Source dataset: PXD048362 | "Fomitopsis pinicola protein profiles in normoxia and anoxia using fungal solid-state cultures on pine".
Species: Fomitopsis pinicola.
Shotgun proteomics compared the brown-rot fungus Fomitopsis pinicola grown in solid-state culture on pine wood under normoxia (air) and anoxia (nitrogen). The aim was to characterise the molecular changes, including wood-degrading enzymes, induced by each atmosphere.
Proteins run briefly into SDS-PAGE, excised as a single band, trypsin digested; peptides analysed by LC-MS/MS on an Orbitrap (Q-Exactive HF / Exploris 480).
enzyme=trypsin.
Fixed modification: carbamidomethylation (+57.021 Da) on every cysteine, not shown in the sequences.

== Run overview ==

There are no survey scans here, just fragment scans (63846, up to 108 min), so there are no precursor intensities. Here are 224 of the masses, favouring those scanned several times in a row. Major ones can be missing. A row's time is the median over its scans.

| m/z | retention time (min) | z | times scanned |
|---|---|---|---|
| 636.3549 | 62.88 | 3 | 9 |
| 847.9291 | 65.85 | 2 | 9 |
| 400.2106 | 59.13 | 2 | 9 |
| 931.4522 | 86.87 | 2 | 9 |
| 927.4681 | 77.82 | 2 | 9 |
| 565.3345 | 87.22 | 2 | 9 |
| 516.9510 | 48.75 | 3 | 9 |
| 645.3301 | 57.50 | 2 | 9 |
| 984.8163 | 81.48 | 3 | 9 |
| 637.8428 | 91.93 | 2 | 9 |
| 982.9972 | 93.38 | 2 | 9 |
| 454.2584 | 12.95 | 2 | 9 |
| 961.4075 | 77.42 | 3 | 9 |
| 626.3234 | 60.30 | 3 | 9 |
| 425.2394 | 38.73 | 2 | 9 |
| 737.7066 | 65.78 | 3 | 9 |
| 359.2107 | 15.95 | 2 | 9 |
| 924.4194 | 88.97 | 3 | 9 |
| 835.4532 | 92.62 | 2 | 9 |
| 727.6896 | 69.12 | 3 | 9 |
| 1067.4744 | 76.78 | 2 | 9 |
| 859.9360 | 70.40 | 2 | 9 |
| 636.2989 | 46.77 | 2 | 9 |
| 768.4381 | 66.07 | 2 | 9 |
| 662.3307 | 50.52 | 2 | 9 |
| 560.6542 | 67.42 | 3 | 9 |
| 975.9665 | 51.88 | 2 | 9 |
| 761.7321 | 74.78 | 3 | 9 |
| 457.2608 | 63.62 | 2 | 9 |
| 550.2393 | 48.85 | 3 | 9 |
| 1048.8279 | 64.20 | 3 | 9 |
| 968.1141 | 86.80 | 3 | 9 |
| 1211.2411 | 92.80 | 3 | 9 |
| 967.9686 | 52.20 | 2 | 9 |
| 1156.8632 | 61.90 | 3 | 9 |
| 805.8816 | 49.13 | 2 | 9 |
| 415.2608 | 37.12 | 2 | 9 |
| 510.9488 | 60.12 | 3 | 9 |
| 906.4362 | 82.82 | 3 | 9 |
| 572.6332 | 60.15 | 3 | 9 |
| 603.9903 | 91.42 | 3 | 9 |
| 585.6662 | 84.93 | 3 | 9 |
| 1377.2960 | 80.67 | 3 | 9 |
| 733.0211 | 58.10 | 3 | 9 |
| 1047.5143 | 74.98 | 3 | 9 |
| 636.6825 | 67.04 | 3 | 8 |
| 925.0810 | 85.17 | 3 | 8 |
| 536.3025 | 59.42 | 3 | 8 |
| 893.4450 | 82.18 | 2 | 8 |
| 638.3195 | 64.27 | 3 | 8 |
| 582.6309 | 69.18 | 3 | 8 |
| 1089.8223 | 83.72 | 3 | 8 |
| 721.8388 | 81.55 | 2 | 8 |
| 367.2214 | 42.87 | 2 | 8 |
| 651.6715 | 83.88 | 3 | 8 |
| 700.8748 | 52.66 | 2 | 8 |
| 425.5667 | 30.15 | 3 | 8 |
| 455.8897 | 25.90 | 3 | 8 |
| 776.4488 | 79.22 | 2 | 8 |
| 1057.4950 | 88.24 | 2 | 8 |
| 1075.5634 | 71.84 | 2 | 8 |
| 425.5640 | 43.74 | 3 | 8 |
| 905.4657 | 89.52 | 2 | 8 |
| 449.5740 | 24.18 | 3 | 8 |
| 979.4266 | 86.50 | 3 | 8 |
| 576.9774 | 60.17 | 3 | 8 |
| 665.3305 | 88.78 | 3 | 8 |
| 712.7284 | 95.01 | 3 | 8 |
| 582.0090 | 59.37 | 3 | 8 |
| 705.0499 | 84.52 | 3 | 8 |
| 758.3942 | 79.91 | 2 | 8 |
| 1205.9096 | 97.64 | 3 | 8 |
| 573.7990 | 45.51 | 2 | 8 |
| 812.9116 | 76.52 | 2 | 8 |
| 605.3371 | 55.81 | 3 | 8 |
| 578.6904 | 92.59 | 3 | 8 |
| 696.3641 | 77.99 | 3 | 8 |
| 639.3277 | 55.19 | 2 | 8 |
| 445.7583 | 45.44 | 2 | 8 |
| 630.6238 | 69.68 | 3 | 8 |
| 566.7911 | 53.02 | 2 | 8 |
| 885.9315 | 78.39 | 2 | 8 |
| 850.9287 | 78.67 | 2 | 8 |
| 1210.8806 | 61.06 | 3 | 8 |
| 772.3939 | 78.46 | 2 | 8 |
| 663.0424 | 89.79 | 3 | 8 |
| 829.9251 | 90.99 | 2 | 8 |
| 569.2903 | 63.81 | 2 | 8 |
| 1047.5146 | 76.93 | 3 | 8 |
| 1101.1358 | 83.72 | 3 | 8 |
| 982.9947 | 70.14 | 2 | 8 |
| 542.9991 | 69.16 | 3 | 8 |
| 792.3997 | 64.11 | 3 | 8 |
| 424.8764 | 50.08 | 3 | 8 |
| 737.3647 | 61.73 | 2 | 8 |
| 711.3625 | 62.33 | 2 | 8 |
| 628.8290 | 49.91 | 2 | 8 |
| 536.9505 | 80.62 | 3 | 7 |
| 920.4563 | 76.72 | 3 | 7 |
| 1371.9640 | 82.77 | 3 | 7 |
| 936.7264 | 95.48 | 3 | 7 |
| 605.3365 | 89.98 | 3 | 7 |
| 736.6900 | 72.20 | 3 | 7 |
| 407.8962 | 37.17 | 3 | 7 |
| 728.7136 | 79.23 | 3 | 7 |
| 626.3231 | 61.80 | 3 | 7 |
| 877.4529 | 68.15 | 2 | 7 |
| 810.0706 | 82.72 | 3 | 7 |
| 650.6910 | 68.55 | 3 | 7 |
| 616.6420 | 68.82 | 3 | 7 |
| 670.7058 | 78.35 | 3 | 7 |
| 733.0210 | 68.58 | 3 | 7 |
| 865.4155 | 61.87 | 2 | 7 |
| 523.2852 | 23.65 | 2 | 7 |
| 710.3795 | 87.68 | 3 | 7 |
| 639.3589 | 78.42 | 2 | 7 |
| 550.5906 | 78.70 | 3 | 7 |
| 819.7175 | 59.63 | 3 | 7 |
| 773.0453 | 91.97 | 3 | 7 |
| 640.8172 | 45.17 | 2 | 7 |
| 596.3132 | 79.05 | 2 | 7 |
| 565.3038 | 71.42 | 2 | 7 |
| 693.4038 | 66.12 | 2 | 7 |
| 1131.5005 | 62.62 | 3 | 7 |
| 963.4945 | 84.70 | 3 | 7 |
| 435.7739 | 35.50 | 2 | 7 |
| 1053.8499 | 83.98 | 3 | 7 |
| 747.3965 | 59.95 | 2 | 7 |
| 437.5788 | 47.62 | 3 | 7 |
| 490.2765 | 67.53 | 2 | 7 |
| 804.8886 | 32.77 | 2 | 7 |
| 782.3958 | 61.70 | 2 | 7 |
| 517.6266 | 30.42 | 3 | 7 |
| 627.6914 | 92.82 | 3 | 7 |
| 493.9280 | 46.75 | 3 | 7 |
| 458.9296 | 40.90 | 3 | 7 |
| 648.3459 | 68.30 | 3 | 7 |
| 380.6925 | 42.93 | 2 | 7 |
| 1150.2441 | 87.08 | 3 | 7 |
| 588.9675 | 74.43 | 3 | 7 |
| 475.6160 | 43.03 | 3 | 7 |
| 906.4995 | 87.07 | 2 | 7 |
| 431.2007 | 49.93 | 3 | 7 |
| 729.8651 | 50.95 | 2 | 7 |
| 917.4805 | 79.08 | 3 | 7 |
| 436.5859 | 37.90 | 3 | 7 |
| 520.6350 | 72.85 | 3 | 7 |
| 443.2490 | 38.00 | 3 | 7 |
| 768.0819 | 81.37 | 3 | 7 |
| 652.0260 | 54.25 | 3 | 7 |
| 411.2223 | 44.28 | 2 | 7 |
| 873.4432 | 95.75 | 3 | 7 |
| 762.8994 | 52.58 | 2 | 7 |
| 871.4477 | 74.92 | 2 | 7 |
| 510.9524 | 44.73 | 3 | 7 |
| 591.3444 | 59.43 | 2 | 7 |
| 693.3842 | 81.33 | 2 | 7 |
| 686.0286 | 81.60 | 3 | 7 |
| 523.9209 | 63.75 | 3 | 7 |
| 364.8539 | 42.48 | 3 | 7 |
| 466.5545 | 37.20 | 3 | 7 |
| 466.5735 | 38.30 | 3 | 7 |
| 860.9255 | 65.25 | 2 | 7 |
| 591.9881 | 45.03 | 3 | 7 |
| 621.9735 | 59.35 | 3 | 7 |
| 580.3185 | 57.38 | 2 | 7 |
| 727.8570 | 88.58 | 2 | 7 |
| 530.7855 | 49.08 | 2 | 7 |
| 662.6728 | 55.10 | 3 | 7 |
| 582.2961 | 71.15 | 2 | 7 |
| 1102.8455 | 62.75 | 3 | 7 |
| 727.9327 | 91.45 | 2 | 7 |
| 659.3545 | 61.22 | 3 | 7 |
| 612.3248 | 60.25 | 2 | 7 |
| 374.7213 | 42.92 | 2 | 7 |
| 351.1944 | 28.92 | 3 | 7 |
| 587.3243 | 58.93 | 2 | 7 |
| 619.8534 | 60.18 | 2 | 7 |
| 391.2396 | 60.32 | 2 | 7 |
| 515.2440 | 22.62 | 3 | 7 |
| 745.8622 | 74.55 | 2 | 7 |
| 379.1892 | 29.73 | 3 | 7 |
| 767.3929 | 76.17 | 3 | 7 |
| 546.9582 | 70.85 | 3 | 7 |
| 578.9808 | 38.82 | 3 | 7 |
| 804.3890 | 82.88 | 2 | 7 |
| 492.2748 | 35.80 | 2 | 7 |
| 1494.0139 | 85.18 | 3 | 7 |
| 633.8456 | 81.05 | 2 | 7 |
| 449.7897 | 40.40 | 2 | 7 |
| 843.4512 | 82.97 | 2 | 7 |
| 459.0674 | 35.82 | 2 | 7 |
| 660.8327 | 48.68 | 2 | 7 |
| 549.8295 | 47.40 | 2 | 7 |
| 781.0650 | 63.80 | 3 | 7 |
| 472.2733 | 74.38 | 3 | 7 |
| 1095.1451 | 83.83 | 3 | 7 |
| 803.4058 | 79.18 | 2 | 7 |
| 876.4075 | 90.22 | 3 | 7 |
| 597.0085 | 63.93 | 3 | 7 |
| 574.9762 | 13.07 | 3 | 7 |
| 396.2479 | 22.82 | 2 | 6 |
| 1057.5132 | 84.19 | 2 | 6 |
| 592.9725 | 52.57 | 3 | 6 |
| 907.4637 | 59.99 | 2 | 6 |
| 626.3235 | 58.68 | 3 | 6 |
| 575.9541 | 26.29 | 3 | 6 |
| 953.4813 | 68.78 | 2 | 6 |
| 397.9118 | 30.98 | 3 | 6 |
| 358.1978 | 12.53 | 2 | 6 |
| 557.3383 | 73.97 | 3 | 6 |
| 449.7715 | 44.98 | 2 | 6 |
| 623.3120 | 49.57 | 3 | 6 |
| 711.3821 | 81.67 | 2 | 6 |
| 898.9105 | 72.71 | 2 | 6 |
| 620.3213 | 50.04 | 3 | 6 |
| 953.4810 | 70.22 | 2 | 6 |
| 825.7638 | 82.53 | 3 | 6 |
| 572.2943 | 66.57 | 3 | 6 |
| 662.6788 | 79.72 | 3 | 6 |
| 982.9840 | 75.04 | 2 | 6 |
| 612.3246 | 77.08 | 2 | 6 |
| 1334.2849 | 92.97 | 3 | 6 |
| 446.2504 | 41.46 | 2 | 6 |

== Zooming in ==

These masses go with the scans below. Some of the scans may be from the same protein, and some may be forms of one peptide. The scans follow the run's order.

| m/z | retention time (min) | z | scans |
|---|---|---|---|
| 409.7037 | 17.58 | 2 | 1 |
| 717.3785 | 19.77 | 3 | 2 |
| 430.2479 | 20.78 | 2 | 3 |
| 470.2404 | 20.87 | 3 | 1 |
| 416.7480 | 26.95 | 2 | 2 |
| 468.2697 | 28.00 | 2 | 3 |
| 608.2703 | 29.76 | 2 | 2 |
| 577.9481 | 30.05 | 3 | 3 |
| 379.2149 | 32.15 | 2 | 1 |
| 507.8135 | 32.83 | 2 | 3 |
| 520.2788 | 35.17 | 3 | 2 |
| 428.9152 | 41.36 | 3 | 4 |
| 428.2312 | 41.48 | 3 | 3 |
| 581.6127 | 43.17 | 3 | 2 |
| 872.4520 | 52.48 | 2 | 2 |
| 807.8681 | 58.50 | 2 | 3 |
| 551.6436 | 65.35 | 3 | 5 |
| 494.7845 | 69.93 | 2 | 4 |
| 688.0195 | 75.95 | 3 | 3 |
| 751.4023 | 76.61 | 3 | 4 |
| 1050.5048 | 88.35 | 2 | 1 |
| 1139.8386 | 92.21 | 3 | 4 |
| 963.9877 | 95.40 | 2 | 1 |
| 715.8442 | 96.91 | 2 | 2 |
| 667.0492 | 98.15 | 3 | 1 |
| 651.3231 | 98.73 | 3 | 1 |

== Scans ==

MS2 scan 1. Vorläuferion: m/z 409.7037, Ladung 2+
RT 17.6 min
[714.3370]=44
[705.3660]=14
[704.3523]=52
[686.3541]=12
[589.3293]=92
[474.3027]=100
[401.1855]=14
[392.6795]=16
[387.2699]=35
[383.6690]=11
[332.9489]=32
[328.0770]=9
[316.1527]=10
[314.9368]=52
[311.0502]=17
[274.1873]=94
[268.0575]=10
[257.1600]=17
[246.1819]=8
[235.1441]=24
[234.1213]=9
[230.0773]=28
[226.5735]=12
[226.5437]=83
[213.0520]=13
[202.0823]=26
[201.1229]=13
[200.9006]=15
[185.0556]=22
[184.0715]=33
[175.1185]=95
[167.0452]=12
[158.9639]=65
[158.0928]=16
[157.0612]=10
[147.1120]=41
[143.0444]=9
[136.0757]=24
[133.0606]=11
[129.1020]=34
Best match: NDDSLVR [very strong]
Protein: Dienelactone hydrolase domain-containing protein (FOMPIDRAFT_154233, S8FST8, Fomitopsis schrenkii)
Peaks accounted for: 158.0928 y1-NH3 | 175.1185 y1 | 201.1229 int. SL | 202.0823 a2 | 213.0520 b2-NH3 | 230.0773 b2 | 257.1600 y2-NH3 | 274.1873 y2 | 328.0770 b3-NH3 | 387.2699 y3 | 401.1855 prec-NH3++ | 474.3027 y4 | 589.3293 y5 | 686.3541 y6-H2O | 704.3523 y6

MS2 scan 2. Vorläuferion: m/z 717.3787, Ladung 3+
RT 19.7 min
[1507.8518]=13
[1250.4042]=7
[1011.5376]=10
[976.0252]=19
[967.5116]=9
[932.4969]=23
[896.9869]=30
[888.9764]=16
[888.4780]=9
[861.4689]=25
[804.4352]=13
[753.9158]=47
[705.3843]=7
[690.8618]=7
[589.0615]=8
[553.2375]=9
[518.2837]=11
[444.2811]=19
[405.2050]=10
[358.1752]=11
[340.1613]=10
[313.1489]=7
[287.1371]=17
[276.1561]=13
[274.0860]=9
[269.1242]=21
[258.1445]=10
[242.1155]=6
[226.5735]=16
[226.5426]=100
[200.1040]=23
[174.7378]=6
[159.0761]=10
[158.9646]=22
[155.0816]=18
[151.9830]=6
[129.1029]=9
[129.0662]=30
Best match: GAASAANTPPQRKPDAVLEEK [very strong]
Protein: Ketoreductase domain-containing protein (FOMPIDRAFT_67625, S8G615, Fomitopsis schrenkii)
Peaks accounted for: 129.0662 b2 | 129.1029 y1-H2O | 159.0761 int. AS | 200.1040 b3 | 258.1445 y2-H2O | 269.1242 b4-H2O | 276.1561 y2 | 287.1371 b4 | 313.1489 int. NTP | 340.1613 b5-H2O | 358.1752 b5 | 405.2050 y3 | 518.2837 y4 | 705.3843 y12++ | 753.9158 y13++ | 804.4352 y14++ | 861.4689 y15++ | 888.4780 y16-NH3++ | 888.9764 y16-NH3++ iso1 | 896.9869 y16++ | 932.4969 y17++ | 967.5116 y18-NH3++ | 976.0252 y18++ | 1011.5376 y19++

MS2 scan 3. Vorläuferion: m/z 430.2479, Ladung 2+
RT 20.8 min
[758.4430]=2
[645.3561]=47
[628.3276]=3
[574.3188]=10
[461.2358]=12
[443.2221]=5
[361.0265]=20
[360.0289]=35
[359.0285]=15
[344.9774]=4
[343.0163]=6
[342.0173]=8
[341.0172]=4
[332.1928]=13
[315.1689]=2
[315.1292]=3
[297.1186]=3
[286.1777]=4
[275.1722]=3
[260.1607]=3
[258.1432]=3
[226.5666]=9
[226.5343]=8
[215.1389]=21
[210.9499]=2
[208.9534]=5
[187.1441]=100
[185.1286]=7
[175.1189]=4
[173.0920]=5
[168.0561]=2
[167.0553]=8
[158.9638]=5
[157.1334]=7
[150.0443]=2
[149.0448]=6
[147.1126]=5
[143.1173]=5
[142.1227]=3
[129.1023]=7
Best match: TLAIEGQK [very strong]
Protein: Ketoreductase domain-containing protein (FOMPIDRAFT_67625, S8G615, Fomitopsis schrenkii)
Peaks accounted for: 129.1023 y1-H2O | 147.1126 y1 | 157.1334 int. LA-CO | 185.1286 int. LA | 187.1441 a2 | 215.1389 b2 | 258.1432 y2-NH3 | 275.1722 y2 | 286.1777 b3 | 297.1186 int. EGQ-H2O | 315.1292 int. EGQ | 315.1689 y3-NH3 | 332.1928 y3 | 443.2221 y4-H2O | 461.2358 y4 | 574.3188 y5 | 628.3276 y6-NH3 | 645.3561 y6 | 758.4430 y7

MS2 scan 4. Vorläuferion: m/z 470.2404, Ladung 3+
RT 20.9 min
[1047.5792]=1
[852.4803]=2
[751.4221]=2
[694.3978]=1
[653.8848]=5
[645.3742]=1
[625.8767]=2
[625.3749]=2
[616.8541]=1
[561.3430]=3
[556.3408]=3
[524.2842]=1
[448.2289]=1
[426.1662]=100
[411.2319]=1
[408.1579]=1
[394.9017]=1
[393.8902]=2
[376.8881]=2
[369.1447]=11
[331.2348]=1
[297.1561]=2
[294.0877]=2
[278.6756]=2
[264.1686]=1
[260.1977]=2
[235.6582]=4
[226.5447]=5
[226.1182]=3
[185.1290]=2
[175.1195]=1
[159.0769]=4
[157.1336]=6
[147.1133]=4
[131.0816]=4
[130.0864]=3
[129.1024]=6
Best match: not identified

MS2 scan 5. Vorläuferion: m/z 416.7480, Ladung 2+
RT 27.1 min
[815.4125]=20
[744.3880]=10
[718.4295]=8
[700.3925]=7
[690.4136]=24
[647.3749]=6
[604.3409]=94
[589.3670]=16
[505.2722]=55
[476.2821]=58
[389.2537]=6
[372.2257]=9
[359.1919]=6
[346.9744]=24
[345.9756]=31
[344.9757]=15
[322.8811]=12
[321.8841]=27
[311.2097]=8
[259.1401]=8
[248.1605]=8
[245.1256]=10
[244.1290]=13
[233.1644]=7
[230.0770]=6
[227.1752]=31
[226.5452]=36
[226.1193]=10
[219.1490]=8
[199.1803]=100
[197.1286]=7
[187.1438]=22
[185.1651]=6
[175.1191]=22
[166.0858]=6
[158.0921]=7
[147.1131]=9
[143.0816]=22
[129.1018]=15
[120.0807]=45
Best match: AATISLTR [very strong]
Protein: Ketoreductase domain-containing protein (FOMPIDRAFT_67625, S8G615, Fomitopsis schrenkii)
Peaks accounted for: 143.0816 b2 | 158.0921 y1-NH3 | 175.1191 y1 | 226.1193 b3-H2O | 244.1290 b3 | 259.1401 y2-NH3 | 372.2257 y3-NH3 | 389.2537 y3 | 476.2821 y4 | 589.3670 y5 | 690.4136 y6

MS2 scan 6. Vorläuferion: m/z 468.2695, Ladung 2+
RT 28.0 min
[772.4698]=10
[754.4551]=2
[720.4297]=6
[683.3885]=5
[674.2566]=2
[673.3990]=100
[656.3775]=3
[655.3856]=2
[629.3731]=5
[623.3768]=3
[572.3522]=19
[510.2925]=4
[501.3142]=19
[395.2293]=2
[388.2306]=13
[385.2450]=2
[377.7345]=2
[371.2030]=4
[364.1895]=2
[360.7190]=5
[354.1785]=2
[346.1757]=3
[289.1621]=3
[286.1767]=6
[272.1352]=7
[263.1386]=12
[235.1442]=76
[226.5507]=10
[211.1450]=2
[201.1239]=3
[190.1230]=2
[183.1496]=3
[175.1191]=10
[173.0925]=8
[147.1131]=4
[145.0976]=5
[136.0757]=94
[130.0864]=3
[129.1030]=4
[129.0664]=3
Best match: YVTAIVNR [very strong]
Protein: mannan endo-1,4-beta-mannosidase (FOMPIDRAFT_150261, S8FRR5, Fomitopsis schrenkii)
Peaks accounted for: 136.0757 imm Y | 145.0976 int. TA-CO | 173.0925 int. TA | 175.1191 y1 | 201.1239 int. VT | 235.1442 a2 | 263.1386 b2 | 272.1352 y2-NH3 | 286.1767 int. TAI | 289.1621 y2 | 346.1757 b3-H2O | 364.1895 b3 | 371.2030 y3-NH3 | 377.7345 y7-H2O++ | 385.2450 int. VTAI | 388.2306 y3 | 501.3142 y4 | 572.3522 y5 | 655.3856 y6-H2O | 656.3775 y6-NH3 | 673.3990 y6 | 754.4551 y7-H2O | 772.4698 y7

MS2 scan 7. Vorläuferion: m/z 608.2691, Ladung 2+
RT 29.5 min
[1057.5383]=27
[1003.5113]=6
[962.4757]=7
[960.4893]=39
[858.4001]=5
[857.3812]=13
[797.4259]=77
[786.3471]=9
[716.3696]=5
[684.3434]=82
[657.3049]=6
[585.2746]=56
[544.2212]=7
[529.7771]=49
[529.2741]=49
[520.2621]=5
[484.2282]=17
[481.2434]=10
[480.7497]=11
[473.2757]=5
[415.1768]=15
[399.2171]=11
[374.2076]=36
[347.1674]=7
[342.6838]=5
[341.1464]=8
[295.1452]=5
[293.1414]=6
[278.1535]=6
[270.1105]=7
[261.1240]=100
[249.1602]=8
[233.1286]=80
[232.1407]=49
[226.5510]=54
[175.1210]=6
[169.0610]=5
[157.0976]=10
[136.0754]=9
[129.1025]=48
Best match: EGTAAEIEHVC [strong]
Protein: Dienelactone hydrolase domain-containing protein (FOMPIDRAFT_154233, S8FST8, Fomitopsis schrenkii)
Peaks accounted for: 169.0610 b2-H2O | 270.1105 b3-H2O | 341.1464 b4-H2O | 415.1768 y3 | 544.2212 y4 | 657.3049 y5 | 786.3471 y6 | 857.3812 y7

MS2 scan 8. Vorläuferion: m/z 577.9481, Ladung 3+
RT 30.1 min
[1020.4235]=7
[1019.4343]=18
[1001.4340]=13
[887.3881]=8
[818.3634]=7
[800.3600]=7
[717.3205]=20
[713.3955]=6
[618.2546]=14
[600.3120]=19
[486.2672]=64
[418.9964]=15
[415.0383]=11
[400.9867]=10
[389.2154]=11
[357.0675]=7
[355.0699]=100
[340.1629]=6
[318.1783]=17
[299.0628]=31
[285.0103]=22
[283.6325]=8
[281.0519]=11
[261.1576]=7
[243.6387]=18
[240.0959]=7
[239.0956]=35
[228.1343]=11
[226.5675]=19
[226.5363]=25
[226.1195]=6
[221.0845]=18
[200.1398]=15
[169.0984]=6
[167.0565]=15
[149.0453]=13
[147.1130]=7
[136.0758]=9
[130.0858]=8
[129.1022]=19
Best match: TTYHDVTSNLNPAGNK [very strong]
Protein: Dienelactone hydrolase domain-containing protein (FOMPIDRAFT_154233, S8FST8, Fomitopsis schrenkii)
Peaks accounted for: 129.1022 y1-H2O | 130.0858 y1-NH3 | 136.0758 imm Y | 147.1130 y1 | 226.1195 int. PAG | 243.6387 y5++ | 261.1576 y2 | 318.1783 y3 | 340.1629 int. NPAG | 389.2154 y4 | 486.2672 y5 | 600.3120 y6 | 618.2546 b5 | 713.3955 y7 | 717.3205 b6 | 800.3600 b7-H2O | 818.3634 b7 | 887.3881 b8-H2O | 1001.4340 b9-H2O | 1019.4343 b9

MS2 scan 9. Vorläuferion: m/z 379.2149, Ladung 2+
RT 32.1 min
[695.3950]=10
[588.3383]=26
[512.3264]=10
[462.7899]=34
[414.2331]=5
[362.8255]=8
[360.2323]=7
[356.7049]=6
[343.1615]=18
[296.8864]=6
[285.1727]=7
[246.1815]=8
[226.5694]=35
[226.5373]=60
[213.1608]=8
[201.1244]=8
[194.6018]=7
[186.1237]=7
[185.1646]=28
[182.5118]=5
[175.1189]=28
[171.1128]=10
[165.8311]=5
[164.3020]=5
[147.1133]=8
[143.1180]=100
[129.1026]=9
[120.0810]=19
Best match: no reliable match

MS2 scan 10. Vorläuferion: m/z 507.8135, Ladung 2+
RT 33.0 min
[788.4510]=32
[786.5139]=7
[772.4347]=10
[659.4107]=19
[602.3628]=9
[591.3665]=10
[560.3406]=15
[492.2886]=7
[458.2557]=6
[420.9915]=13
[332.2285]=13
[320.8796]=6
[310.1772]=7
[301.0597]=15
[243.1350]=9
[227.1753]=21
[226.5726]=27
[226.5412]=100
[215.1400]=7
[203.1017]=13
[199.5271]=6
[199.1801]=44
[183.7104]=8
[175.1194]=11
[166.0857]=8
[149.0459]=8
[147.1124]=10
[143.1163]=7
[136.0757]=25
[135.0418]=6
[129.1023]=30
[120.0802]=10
Best match: LLEVLDKGK [very strong]
Protein: Ketoreductase domain-containing protein (FOMPIDRAFT_67625, S8G615, Fomitopsis schrenkii)
Peaks accounted for: 129.1023 y1-H2O | 147.1124 y1 | 199.1801 a2 | 227.1753 b2 | 332.2285 y3 | 560.3406 y5 | 659.4107 y6 | 788.4510 y7

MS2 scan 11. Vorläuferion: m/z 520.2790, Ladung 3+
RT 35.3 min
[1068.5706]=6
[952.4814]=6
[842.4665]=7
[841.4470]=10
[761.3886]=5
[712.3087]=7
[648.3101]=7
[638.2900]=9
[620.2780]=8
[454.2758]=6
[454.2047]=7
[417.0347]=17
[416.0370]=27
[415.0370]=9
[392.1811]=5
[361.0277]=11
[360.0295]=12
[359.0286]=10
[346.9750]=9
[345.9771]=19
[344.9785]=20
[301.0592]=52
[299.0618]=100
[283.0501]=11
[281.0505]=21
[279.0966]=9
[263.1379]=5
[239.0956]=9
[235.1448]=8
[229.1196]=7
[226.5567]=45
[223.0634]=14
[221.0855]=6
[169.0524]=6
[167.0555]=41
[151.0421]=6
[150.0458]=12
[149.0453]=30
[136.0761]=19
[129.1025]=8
Best match: LDYVVQSATQHGIK [strong]
Protein: mannan endo-1,4-beta-mannosidase (FOMPIDRAFT_150261, S8FRR5, Fomitopsis schrenkii)
Peaks accounted for: 129.1025 y1-H2O | 136.0761 imm Y | 229.1196 b2 | 392.1811 b3 | 454.2758 y4 | 841.4470 y8 | 952.4814 y9-NH3 | 1068.5706 y10

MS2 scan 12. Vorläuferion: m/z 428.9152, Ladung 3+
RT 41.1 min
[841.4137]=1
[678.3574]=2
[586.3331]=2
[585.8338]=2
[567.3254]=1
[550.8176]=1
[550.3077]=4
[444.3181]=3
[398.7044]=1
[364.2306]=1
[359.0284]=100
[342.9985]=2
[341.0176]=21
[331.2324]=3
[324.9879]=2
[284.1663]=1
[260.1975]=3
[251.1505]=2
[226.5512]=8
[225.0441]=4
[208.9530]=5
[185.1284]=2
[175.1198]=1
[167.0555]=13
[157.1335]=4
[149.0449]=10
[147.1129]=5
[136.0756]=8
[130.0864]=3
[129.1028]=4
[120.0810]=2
Best match: LLHGEQYLAIK [very strong]
Protein: Ketoreductase domain-containing protein (FOMPIDRAFT_67625, S8G615, Fomitopsis schrenkii)
Peaks accounted for: 129.1028 y1-H2O | 130.0864 y1-NH3 | 136.0756 imm Y | 147.1129 y1 | 260.1975 y2 | 331.2324 y3 | 364.2306 b3 | 444.3181 y4 | 550.3077 b5 | 586.3331 y10++ | 678.3574 b6 | 841.4137 b7

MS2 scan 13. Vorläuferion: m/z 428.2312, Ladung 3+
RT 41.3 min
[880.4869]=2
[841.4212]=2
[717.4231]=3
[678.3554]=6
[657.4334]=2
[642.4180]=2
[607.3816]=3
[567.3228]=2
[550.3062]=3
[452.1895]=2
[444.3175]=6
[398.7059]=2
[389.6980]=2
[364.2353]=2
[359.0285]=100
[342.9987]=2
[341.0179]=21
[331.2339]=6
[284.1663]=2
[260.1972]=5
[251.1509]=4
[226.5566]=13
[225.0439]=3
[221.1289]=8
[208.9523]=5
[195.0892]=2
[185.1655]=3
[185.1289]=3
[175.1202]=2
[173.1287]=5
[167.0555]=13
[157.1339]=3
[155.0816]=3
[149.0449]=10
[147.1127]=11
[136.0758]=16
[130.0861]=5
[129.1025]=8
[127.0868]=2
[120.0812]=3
Best match: TFGPYSDIKVR [strong]
Protein: Ketoreductase domain-containing protein (FOMPIDRAFT_67625, S8G615, Fomitopsis schrenkii)
Peaks accounted for: 120.0812 imm F | 136.0758 imm Y | 175.1202 y1 | 221.1289 a2 | 717.4231 y6 | 880.4869 y7
Probably mixed in: LLHGEQYLAIK/3 at m/z 428.92, with 147.1127 y1 | 260.1972 y2 | 331.2339 y3 | 364.2353 b3 | 444.3175 y4 | 607.3816 y5 | 678.3554 b6 | 841.4212 b7

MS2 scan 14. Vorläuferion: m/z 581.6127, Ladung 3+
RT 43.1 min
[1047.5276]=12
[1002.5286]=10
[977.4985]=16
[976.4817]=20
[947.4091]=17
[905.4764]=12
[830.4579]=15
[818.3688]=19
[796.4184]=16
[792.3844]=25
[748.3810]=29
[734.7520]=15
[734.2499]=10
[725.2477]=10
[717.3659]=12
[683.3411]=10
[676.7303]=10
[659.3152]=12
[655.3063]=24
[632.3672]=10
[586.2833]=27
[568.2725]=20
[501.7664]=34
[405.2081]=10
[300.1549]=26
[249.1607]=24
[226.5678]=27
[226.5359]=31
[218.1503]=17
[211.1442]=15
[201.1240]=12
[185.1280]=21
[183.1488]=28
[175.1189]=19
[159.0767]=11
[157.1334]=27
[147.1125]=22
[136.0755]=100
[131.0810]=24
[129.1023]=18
Best match: KNVEDPLEYSYTER [very strong]
Protein: Ketoreductase domain-containing protein (FOMPIDRAFT_67625, S8G615, Fomitopsis schrenkii)
Peaks accounted for: 136.0755 imm Y | 175.1189 y1 | 405.2081 y3 | 568.2725 y4 | 586.2833 b5 | 655.3063 y5 | 683.3411 b6 | 796.4184 b7 | 818.3688 y6 | 947.4091 y7

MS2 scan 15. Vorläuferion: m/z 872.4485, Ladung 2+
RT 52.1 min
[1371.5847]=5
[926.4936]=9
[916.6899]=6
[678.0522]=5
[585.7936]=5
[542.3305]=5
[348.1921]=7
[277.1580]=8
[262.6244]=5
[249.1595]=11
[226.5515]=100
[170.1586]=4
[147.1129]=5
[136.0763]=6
Best match: YIALQNDPTGEGPLQK [strong]
Protein: Chitin synthase (DAEQUDRAFT_669359, A0A165QJ10, Daedalea quercina)
Peaks accounted for: 136.0763 imm Y | 147.1129 y1 | 249.1595 a2 | 277.1580 b2 | 348.1921 b3 | 542.3305 y5 | 926.4936 y9

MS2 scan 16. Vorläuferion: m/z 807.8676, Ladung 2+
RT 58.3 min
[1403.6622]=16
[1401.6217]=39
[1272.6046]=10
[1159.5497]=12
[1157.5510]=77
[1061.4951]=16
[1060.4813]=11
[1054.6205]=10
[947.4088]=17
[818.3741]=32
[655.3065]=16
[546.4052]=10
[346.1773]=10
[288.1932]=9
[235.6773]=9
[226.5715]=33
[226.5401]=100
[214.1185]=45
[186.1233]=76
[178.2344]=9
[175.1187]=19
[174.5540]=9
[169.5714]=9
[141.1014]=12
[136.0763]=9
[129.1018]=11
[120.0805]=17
Against scan 14, the neutral mass is about 128.10 Da lighter. Shared peaks include that scan's y1, y5, y6 and y7.
Best match: NVEDPLEYSYTER [very strong]
Protein: Ketoreductase domain-containing protein (FOMPIDRAFT_67625, S8G615, Fomitopsis schrenkii)
Peaks accounted for: 136.0763 imm Y | 175.1187 y1 | 186.1233 a2 | 214.1185 b2 | 655.3065 y5 | 818.3741 y6 | 947.4088 y7 | 1060.4813 y8 | 1157.5510 y9 | 1401.6217 y11

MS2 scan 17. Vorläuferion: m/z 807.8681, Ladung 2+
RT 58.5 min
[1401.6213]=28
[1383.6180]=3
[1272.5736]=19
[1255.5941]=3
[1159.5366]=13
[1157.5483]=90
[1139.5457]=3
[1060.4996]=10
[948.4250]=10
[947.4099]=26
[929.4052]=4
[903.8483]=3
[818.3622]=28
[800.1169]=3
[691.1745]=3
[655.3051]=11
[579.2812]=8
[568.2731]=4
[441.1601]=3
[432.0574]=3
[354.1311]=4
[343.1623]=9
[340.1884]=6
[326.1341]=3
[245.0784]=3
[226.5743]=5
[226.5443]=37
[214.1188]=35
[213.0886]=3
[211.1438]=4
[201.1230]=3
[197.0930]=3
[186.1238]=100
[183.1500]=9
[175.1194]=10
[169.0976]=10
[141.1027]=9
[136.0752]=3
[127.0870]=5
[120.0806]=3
Same precursor as scan 16 and at about the same time. Shared peaks include scan 16's b2, y1, y5, y6, y7, y8, y9 and y11.
Best match: NVEDPLEYSYTER [very strong]
Protein: Ketoreductase domain-containing protein (FOMPIDRAFT_67625, S8G615, Fomitopsis schrenkii)
Peaks accounted for: 136.0752 imm Y | 175.1194 y1 | 183.1500 int. PL-CO | 186.1238 a2 | 197.0930 b2-NH3 | 211.1438 int. PL | 213.0886 int. DP | 214.1188 b2 | 245.0784 int. ED | 326.1341 b3-NH3 | 340.1884 int. PLE | 343.1623 b3 | 441.1601 b4-NH3 | 568.2731 y4 | 579.2812 y9++ | 655.3051 y5 | 818.3622 y6 | 929.4052 y7-H2O | 947.4099 y7 | 1060.4996 y8 | 1139.5457 y9-H2O | 1157.5483 y9 | 1272.5736 y10 | 1383.6180 y11-H2O | 1401.6213 y11

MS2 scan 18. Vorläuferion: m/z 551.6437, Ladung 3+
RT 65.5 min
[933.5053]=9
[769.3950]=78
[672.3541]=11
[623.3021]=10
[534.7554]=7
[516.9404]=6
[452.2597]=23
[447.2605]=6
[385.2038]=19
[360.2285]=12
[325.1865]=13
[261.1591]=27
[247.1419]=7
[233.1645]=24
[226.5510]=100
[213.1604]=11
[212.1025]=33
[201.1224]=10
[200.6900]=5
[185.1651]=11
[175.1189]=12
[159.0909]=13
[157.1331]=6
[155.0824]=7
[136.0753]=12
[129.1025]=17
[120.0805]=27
Best match: IFVISPNIPGYPHAK [strong]
Protein: Dienelactone hydrolase domain-containing protein (FOMPIDRAFT_154233, S8FST8, Fomitopsis schrenkii)
Peaks accounted for: 120.0805 imm F | 129.1025 y1-H2O | 136.0753 imm Y | 155.0824 int. PG | 185.1651 int. VI-CO | 201.1224 y2-NH3 | 212.1025 int. PN | 213.1604 int. VI | 233.1645 a2 | 247.1419 int. FV | 261.1591 b2 | 325.1865 int. PNI | 360.2285 b3 | 385.2038 y7++ | 447.2605 int. FVIS | 452.2597 y4 | 672.3541 y6 | 769.3950 y7

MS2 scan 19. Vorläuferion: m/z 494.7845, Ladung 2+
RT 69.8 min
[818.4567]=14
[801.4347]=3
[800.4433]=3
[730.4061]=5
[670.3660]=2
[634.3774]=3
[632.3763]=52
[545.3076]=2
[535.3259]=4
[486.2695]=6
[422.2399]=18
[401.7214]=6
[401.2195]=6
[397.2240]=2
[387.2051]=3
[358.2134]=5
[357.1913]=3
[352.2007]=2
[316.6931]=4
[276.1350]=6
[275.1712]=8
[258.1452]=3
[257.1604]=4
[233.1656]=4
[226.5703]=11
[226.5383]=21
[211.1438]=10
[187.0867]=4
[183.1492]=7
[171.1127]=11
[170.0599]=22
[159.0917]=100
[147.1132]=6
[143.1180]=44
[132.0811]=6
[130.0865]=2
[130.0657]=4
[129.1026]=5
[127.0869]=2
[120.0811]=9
Best match: AVWPIFQK [very strong]
Protein: Ketoreductase domain-containing protein (FOMPIDRAFT_67625, S8G615, Fomitopsis schrenkii)
Peaks accounted for: 120.0811 imm F | 129.1026 y1-H2O | 130.0865 y1-NH3 | 143.1180 a2 | 147.1132 y1 | 159.0917 imm W | 171.1127 b2 | 183.1492 int. PI-CO | 211.1438 int. PI | 257.1604 y2-H2O | 258.1452 y2-NH3 | 275.1712 y2 | 276.1350 int. FQ | 316.6931 y5++ | 357.1913 b3 | 358.2134 int. PIF | 397.2240 int. WPI | 401.2195 y6-NH3++ | 422.2399 y3 | 486.2695 prec-NH3++ | 535.3259 y4 | 632.3763 y5 | 801.4347 y6-NH3 | 818.4567 y6

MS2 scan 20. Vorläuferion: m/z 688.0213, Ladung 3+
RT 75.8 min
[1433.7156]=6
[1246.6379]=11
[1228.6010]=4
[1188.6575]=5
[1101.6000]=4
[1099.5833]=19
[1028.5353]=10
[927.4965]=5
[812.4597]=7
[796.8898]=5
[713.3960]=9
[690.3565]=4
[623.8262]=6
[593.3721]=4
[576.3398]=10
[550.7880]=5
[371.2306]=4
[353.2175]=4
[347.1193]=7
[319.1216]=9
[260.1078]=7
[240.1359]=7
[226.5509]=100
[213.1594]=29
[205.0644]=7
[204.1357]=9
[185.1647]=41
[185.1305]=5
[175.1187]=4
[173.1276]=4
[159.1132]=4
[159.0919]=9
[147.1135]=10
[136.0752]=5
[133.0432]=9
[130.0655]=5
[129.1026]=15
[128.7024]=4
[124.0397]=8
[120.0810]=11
Best match: VLASVCWFATDVHSATLGK [very strong]
Protein: Dienelactone hydrolase domain-containing protein (FOMPIDRAFT_154233, S8FST8, Fomitopsis schrenkii)
Peaks accounted for: 120.0810 imm F | 129.1026 y1-H2O | 133.0432 imm C(cam) | 147.1135 y1 | 159.0919 imm W | 159.1132 y3++ | 185.1305 int. LA | 185.1647 a2 | 204.1357 y2 | 213.1594 b2 | 260.1078 int. VC | 319.1216 int. CW-CO | 347.1193 int. CW | 353.2175 b4-H2O | 371.2306 b4 | 576.3398 y6 | 623.8262 y12++ | 713.3960 y7 | 796.8898 y14++ | 812.4597 y8 | 927.4965 y9 | 1028.5353 y10 | 1099.5833 y11 | 1246.6379 y12

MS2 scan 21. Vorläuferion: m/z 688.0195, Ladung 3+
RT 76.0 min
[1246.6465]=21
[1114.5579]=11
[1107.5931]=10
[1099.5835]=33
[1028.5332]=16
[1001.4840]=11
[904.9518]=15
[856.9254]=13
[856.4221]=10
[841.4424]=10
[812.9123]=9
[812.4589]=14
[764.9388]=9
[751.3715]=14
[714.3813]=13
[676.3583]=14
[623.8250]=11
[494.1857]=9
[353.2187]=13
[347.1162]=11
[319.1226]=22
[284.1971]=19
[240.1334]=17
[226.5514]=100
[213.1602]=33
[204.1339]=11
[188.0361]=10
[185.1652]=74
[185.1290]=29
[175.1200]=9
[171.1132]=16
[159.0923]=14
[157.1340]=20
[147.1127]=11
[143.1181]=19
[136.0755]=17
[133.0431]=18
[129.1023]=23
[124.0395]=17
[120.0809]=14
Same precursor as scan 20 and at about the same time. Recurring here: that scan's b2, y1, y2, y8, y10, y11, y12 and y12++.
Best match: VLASVCWFATDVHSATLGK [strong]
Protein: Dienelactone hydrolase domain-containing protein (FOMPIDRAFT_154233, S8FST8, Fomitopsis schrenkii)
Peaks accounted for: 120.0809 imm F | 129.1023 y1-H2O | 133.0431 imm C(cam) | 147.1127 y1 | 159.0923 imm W | 185.1652 a2 | 204.1339 y2 | 213.1602 b2 | 284.1971 b3 | 353.2187 b4-H2O | 494.1857 int. CWF | 623.8250 y12++ | 812.4589 y8 | 1028.5332 y10 | 1099.5835 y11 | 1246.6465 y12

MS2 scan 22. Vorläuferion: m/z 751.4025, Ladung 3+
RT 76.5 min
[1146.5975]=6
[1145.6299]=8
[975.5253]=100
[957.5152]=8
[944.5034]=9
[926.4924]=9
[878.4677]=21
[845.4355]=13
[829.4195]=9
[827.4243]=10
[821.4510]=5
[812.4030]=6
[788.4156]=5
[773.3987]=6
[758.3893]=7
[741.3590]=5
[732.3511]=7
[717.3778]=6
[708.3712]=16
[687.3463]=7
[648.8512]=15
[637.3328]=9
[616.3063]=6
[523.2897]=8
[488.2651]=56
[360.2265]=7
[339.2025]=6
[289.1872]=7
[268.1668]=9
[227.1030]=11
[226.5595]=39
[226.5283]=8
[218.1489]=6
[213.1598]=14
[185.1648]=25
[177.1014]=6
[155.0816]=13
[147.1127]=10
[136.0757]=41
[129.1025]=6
Best match: IVTTSSQAGVYGLPGLANYAAAK [very strong]
Protein: Ketoreductase domain-containing protein (FOMPIDRAFT_67625, S8G615, Fomitopsis schrenkii)
Peaks accounted for: 129.1025 y1-H2O | 136.0757 imm Y | 147.1127 y1 | 155.0816 int. PG | 185.1648 a2 | 213.1598 b2 | 218.1489 y2 | 268.1668 int. GLP | 289.1872 y3 | 339.2025 int. PGLA | 360.2265 y4 | 488.2651 y10++ | 523.2897 y5 | 616.3063 int. PGLANY | 637.3328 y6 | 708.3712 y7 | 717.3778 b7 | 788.4156 b8 | 821.4510 y8 | 827.4243 b9-H2O | 845.4355 b9 | 878.4677 y9 | 926.4924 b10-H2O | 944.5034 b10 | 975.5253 y10 | 1145.6299 y12

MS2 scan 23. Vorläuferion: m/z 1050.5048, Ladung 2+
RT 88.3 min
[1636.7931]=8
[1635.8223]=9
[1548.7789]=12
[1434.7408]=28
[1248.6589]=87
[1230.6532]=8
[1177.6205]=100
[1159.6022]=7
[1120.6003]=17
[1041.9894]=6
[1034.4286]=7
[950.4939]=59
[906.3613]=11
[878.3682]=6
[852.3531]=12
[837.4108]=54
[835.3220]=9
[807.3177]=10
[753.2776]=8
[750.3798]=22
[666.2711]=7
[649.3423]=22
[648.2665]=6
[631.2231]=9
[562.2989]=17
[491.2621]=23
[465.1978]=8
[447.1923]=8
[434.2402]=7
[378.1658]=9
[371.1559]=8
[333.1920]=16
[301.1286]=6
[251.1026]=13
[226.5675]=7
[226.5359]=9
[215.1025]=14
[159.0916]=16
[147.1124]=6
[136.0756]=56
Best match: no reliable match

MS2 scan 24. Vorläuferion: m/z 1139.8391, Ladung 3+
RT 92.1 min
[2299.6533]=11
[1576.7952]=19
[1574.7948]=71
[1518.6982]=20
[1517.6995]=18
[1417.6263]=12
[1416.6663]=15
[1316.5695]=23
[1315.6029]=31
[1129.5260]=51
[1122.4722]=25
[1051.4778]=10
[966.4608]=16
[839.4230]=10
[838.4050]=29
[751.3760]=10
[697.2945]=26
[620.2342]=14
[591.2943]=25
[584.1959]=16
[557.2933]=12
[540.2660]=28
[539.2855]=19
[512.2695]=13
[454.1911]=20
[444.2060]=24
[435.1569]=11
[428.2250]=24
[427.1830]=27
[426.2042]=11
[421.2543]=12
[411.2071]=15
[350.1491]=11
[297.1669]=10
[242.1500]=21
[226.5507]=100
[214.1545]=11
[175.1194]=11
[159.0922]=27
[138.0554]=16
Best match: CSGDSLPAGPDCVPGSETLTTWYQSQSDFVR [strong]
Protein: mannan endo-1,4-beta-mannosidase (FOMPIDRAFT_150261, S8FRR5, Fomitopsis schrenkii)
Peaks accounted for: 159.0922 imm W | 175.1194 y1 | 421.2543 y3 | 620.2342 b6 | 751.3760 y6 | 838.4050 y7 | 966.4608 y8 | 1129.5260 y9 | 1315.6029 y10 | 1416.6663 y11 | 1517.6995 y12 | 1518.6982 y12 iso1

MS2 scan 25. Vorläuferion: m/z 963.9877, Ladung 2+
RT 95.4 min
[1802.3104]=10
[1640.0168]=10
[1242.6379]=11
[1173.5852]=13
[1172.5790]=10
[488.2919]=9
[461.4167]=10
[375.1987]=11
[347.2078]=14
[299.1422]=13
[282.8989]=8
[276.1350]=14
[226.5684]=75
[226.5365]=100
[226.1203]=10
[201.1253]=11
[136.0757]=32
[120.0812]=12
Best match: FAGVVFPGETLVTEM[Oxidation]WK [very weak]
Protein: Ketoreductase domain-containing protein (FOMPIDRAFT_67625, S8G615, Fomitopsis schrenkii), if the peptide is right
Peaks accounted for: 120.0812 imm F | 276.1350 b3 | 347.2078 a4 | 375.1987 b4 | 1242.6379 y11-CH4SO

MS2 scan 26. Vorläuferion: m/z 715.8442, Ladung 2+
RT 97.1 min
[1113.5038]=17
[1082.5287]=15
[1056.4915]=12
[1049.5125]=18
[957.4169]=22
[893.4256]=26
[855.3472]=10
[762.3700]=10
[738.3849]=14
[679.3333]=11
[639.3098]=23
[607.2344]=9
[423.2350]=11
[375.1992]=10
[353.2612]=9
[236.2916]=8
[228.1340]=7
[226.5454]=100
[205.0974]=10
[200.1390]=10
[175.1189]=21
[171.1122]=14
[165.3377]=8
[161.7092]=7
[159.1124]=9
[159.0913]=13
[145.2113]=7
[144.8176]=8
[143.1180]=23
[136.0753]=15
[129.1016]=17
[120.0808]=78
Best match: GLFGVMM[Oxidation]EVFER [moderate] / GLFGVM[Oxidation]MEVFER [very weak]
Protein: Dienelactone hydrolase domain-containing protein (FOMPIDRAFT_154233, S8FST8, Fomitopsis schrenkii)
Peaks accounted for (first sequence): 120.0808 imm F | 143.1180 a2 | 171.1122 b2 | 175.1189 y1 | 375.1992 b4 | 679.3333 y5 | 957.4169 y7 | 1049.5125 y9-CH4SO | 1056.4915 y8 | 1113.5038 y9

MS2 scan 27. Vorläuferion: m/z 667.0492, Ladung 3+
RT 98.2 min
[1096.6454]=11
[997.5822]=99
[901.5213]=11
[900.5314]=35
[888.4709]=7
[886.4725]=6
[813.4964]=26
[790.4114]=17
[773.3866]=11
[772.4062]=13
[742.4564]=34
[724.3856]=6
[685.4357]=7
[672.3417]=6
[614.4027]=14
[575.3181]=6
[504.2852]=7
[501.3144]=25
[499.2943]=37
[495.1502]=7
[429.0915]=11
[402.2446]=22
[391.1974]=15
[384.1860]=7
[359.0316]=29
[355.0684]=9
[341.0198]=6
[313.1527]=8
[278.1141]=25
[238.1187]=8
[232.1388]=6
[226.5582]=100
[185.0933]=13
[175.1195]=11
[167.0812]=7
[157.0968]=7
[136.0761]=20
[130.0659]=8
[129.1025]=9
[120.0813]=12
Best match: unidentified

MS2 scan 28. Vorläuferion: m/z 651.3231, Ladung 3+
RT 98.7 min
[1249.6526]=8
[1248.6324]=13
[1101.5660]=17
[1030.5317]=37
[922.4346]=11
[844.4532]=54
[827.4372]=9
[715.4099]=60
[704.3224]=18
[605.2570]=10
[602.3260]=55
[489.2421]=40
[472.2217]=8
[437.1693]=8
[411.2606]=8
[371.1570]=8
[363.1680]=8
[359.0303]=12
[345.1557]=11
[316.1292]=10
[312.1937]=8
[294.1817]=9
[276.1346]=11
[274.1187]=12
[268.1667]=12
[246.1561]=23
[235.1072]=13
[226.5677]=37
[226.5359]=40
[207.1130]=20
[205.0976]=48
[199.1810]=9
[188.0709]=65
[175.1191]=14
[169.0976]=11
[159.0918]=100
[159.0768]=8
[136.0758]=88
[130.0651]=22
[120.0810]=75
Best match: YADSPAVFAWELINEAR [very strong]
Protein: mannan endo-1,4-beta-mannosidase (FOMPIDRAFT_150261, S8FRR5, Fomitopsis schrenkii)
Peaks accounted for: 120.0810 imm F | 136.0758 imm Y | 159.0918 imm W | 169.0976 int. PA | 175.1191 y1 | 207.1130 a2 | 235.1072 b2 | 246.1561 y2 | 268.1667 int. PAV | 316.1292 int. WE | 371.1570 int. ADSP | 437.1693 b4 | 489.2421 y4 | 602.3260 y5 | 605.2570 b6 | 704.3224 b7 | 715.4099 y6 | 844.4532 y7 | 922.4346 b9 | 1030.5317 y8 | 1101.5660 y9 | 1248.6324 y10

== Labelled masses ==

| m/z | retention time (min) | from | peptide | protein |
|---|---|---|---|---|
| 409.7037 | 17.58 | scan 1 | NDDSLVR | Dienelactone hydrolase domain-containing protein (S8FST8) |
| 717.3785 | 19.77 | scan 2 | GAASAANTPPQRKPDAVLEEK | Ketoreductase domain-containing protein (S8G615) |
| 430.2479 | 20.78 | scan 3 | TLAIEGQK | Ketoreductase domain-containing protein (S8G615) |
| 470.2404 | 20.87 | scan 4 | unassigned | - |
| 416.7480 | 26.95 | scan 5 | AATISLTR | Ketoreductase domain-containing protein (S8G615) |
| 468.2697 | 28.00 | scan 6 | YVTAIVNR | mannan endo-1,4-beta-mannosidase (S8FRR5) |
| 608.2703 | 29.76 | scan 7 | EGTAAEIEHVC | Dienelactone hydrolase domain-containing protein (S8FST8) |
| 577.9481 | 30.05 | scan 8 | TTYHDVTSNLNPAGNK | Dienelactone hydrolase domain-containing protein (S8FST8) |
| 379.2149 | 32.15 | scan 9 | unassigned | - |
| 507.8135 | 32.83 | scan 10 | LLEVLDKGK | Ketoreductase domain-containing protein (S8G615) |
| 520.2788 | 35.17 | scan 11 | LDYVVQSATQHGIK | mannan endo-1,4-beta-mannosidase (S8FRR5) |
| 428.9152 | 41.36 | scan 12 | LLHGEQYLAIK | Ketoreductase domain-containing protein (S8G615) |
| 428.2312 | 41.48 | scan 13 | TFGPYSDIKVR | Ketoreductase domain-containing protein (S8G615) |
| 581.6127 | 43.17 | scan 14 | KNVEDPLEYSYTER | Ketoreductase domain-containing protein (S8G615) |
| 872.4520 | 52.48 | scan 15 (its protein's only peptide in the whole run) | YIALQNDPTGEGPLQK | Chitin synthase (A0A165QJ10) (rests on one peptide) |
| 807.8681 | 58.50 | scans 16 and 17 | NVEDPLEYSYTER | Ketoreductase domain-containing protein (S8G615) |
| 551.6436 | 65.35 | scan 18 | IFVISPNIPGYPHAK | Dienelactone hydrolase domain-containing protein (S8FST8) |
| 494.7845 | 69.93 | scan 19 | AVWPIFQK | Ketoreductase domain-containing protein (S8G615) |
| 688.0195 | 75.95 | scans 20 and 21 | VLASVCWFATDVHSATLGK | Dienelactone hydrolase domain-containing protein (S8FST8) |
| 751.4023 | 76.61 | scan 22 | IVTTSSQAGVYGLPGLANYAAAK | Ketoreductase domain-containing protein (S8G615) |
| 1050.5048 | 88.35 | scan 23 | unassigned | - |
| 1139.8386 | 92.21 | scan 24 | CSGDSLPAGPDCVPGSETLTTWYQSQSDFVR | mannan endo-1,4-beta-mannosidase (S8FRR5) |
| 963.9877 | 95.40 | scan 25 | FAGVVFPGETLVTEM[Oxidation]WK (only a guess) | Ketoreductase domain-containing protein (S8G615), if the peptide is right |
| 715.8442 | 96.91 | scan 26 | GLFGVMM[Oxidation]EVFER (site uncertain) | Dienelactone hydrolase domain-containing protein (S8FST8) |
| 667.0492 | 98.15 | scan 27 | unassigned | - |
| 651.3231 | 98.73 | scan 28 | YADSPAVFAWELINEAR | mannan endo-1,4-beta-mannosidase (S8FRR5) |

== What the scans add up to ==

- Scans 1, 7, 8, 18, 20, 21 and 26: 6 peptides of Dienelactone hydrolase domain-containing protein (FOMPIDRAFT_154233, S8FST8, Fomitopsis schrenkii). These scans cover residues 5-20, 23-37, 147-165, 168-174, 244-255 and 265-275 of its 275 residues.
- Scans 2, 3, 5, 10, 12, 13, 14, 16, 17, 19 and 22: 10 peptides of Ketoreductase domain-containing protein (FOMPIDRAFT_67625, S8G615, Fomitopsis schrenkii). These scans cover residues 391-398, 404-442, 589-602, 659-669, 684-692, 736-756 and 807-817 of its 870 residues. Scan 25 may belong here too.
- Scans 6, 11, 24 and 28: 4 peptides of mannan endo-1,4-beta-mannosidase (FOMPIDRAFT_150261, S8FRR5, Fomitopsis schrenkii). These scans cover residues 122-135 and 180-235 of its 425 residues.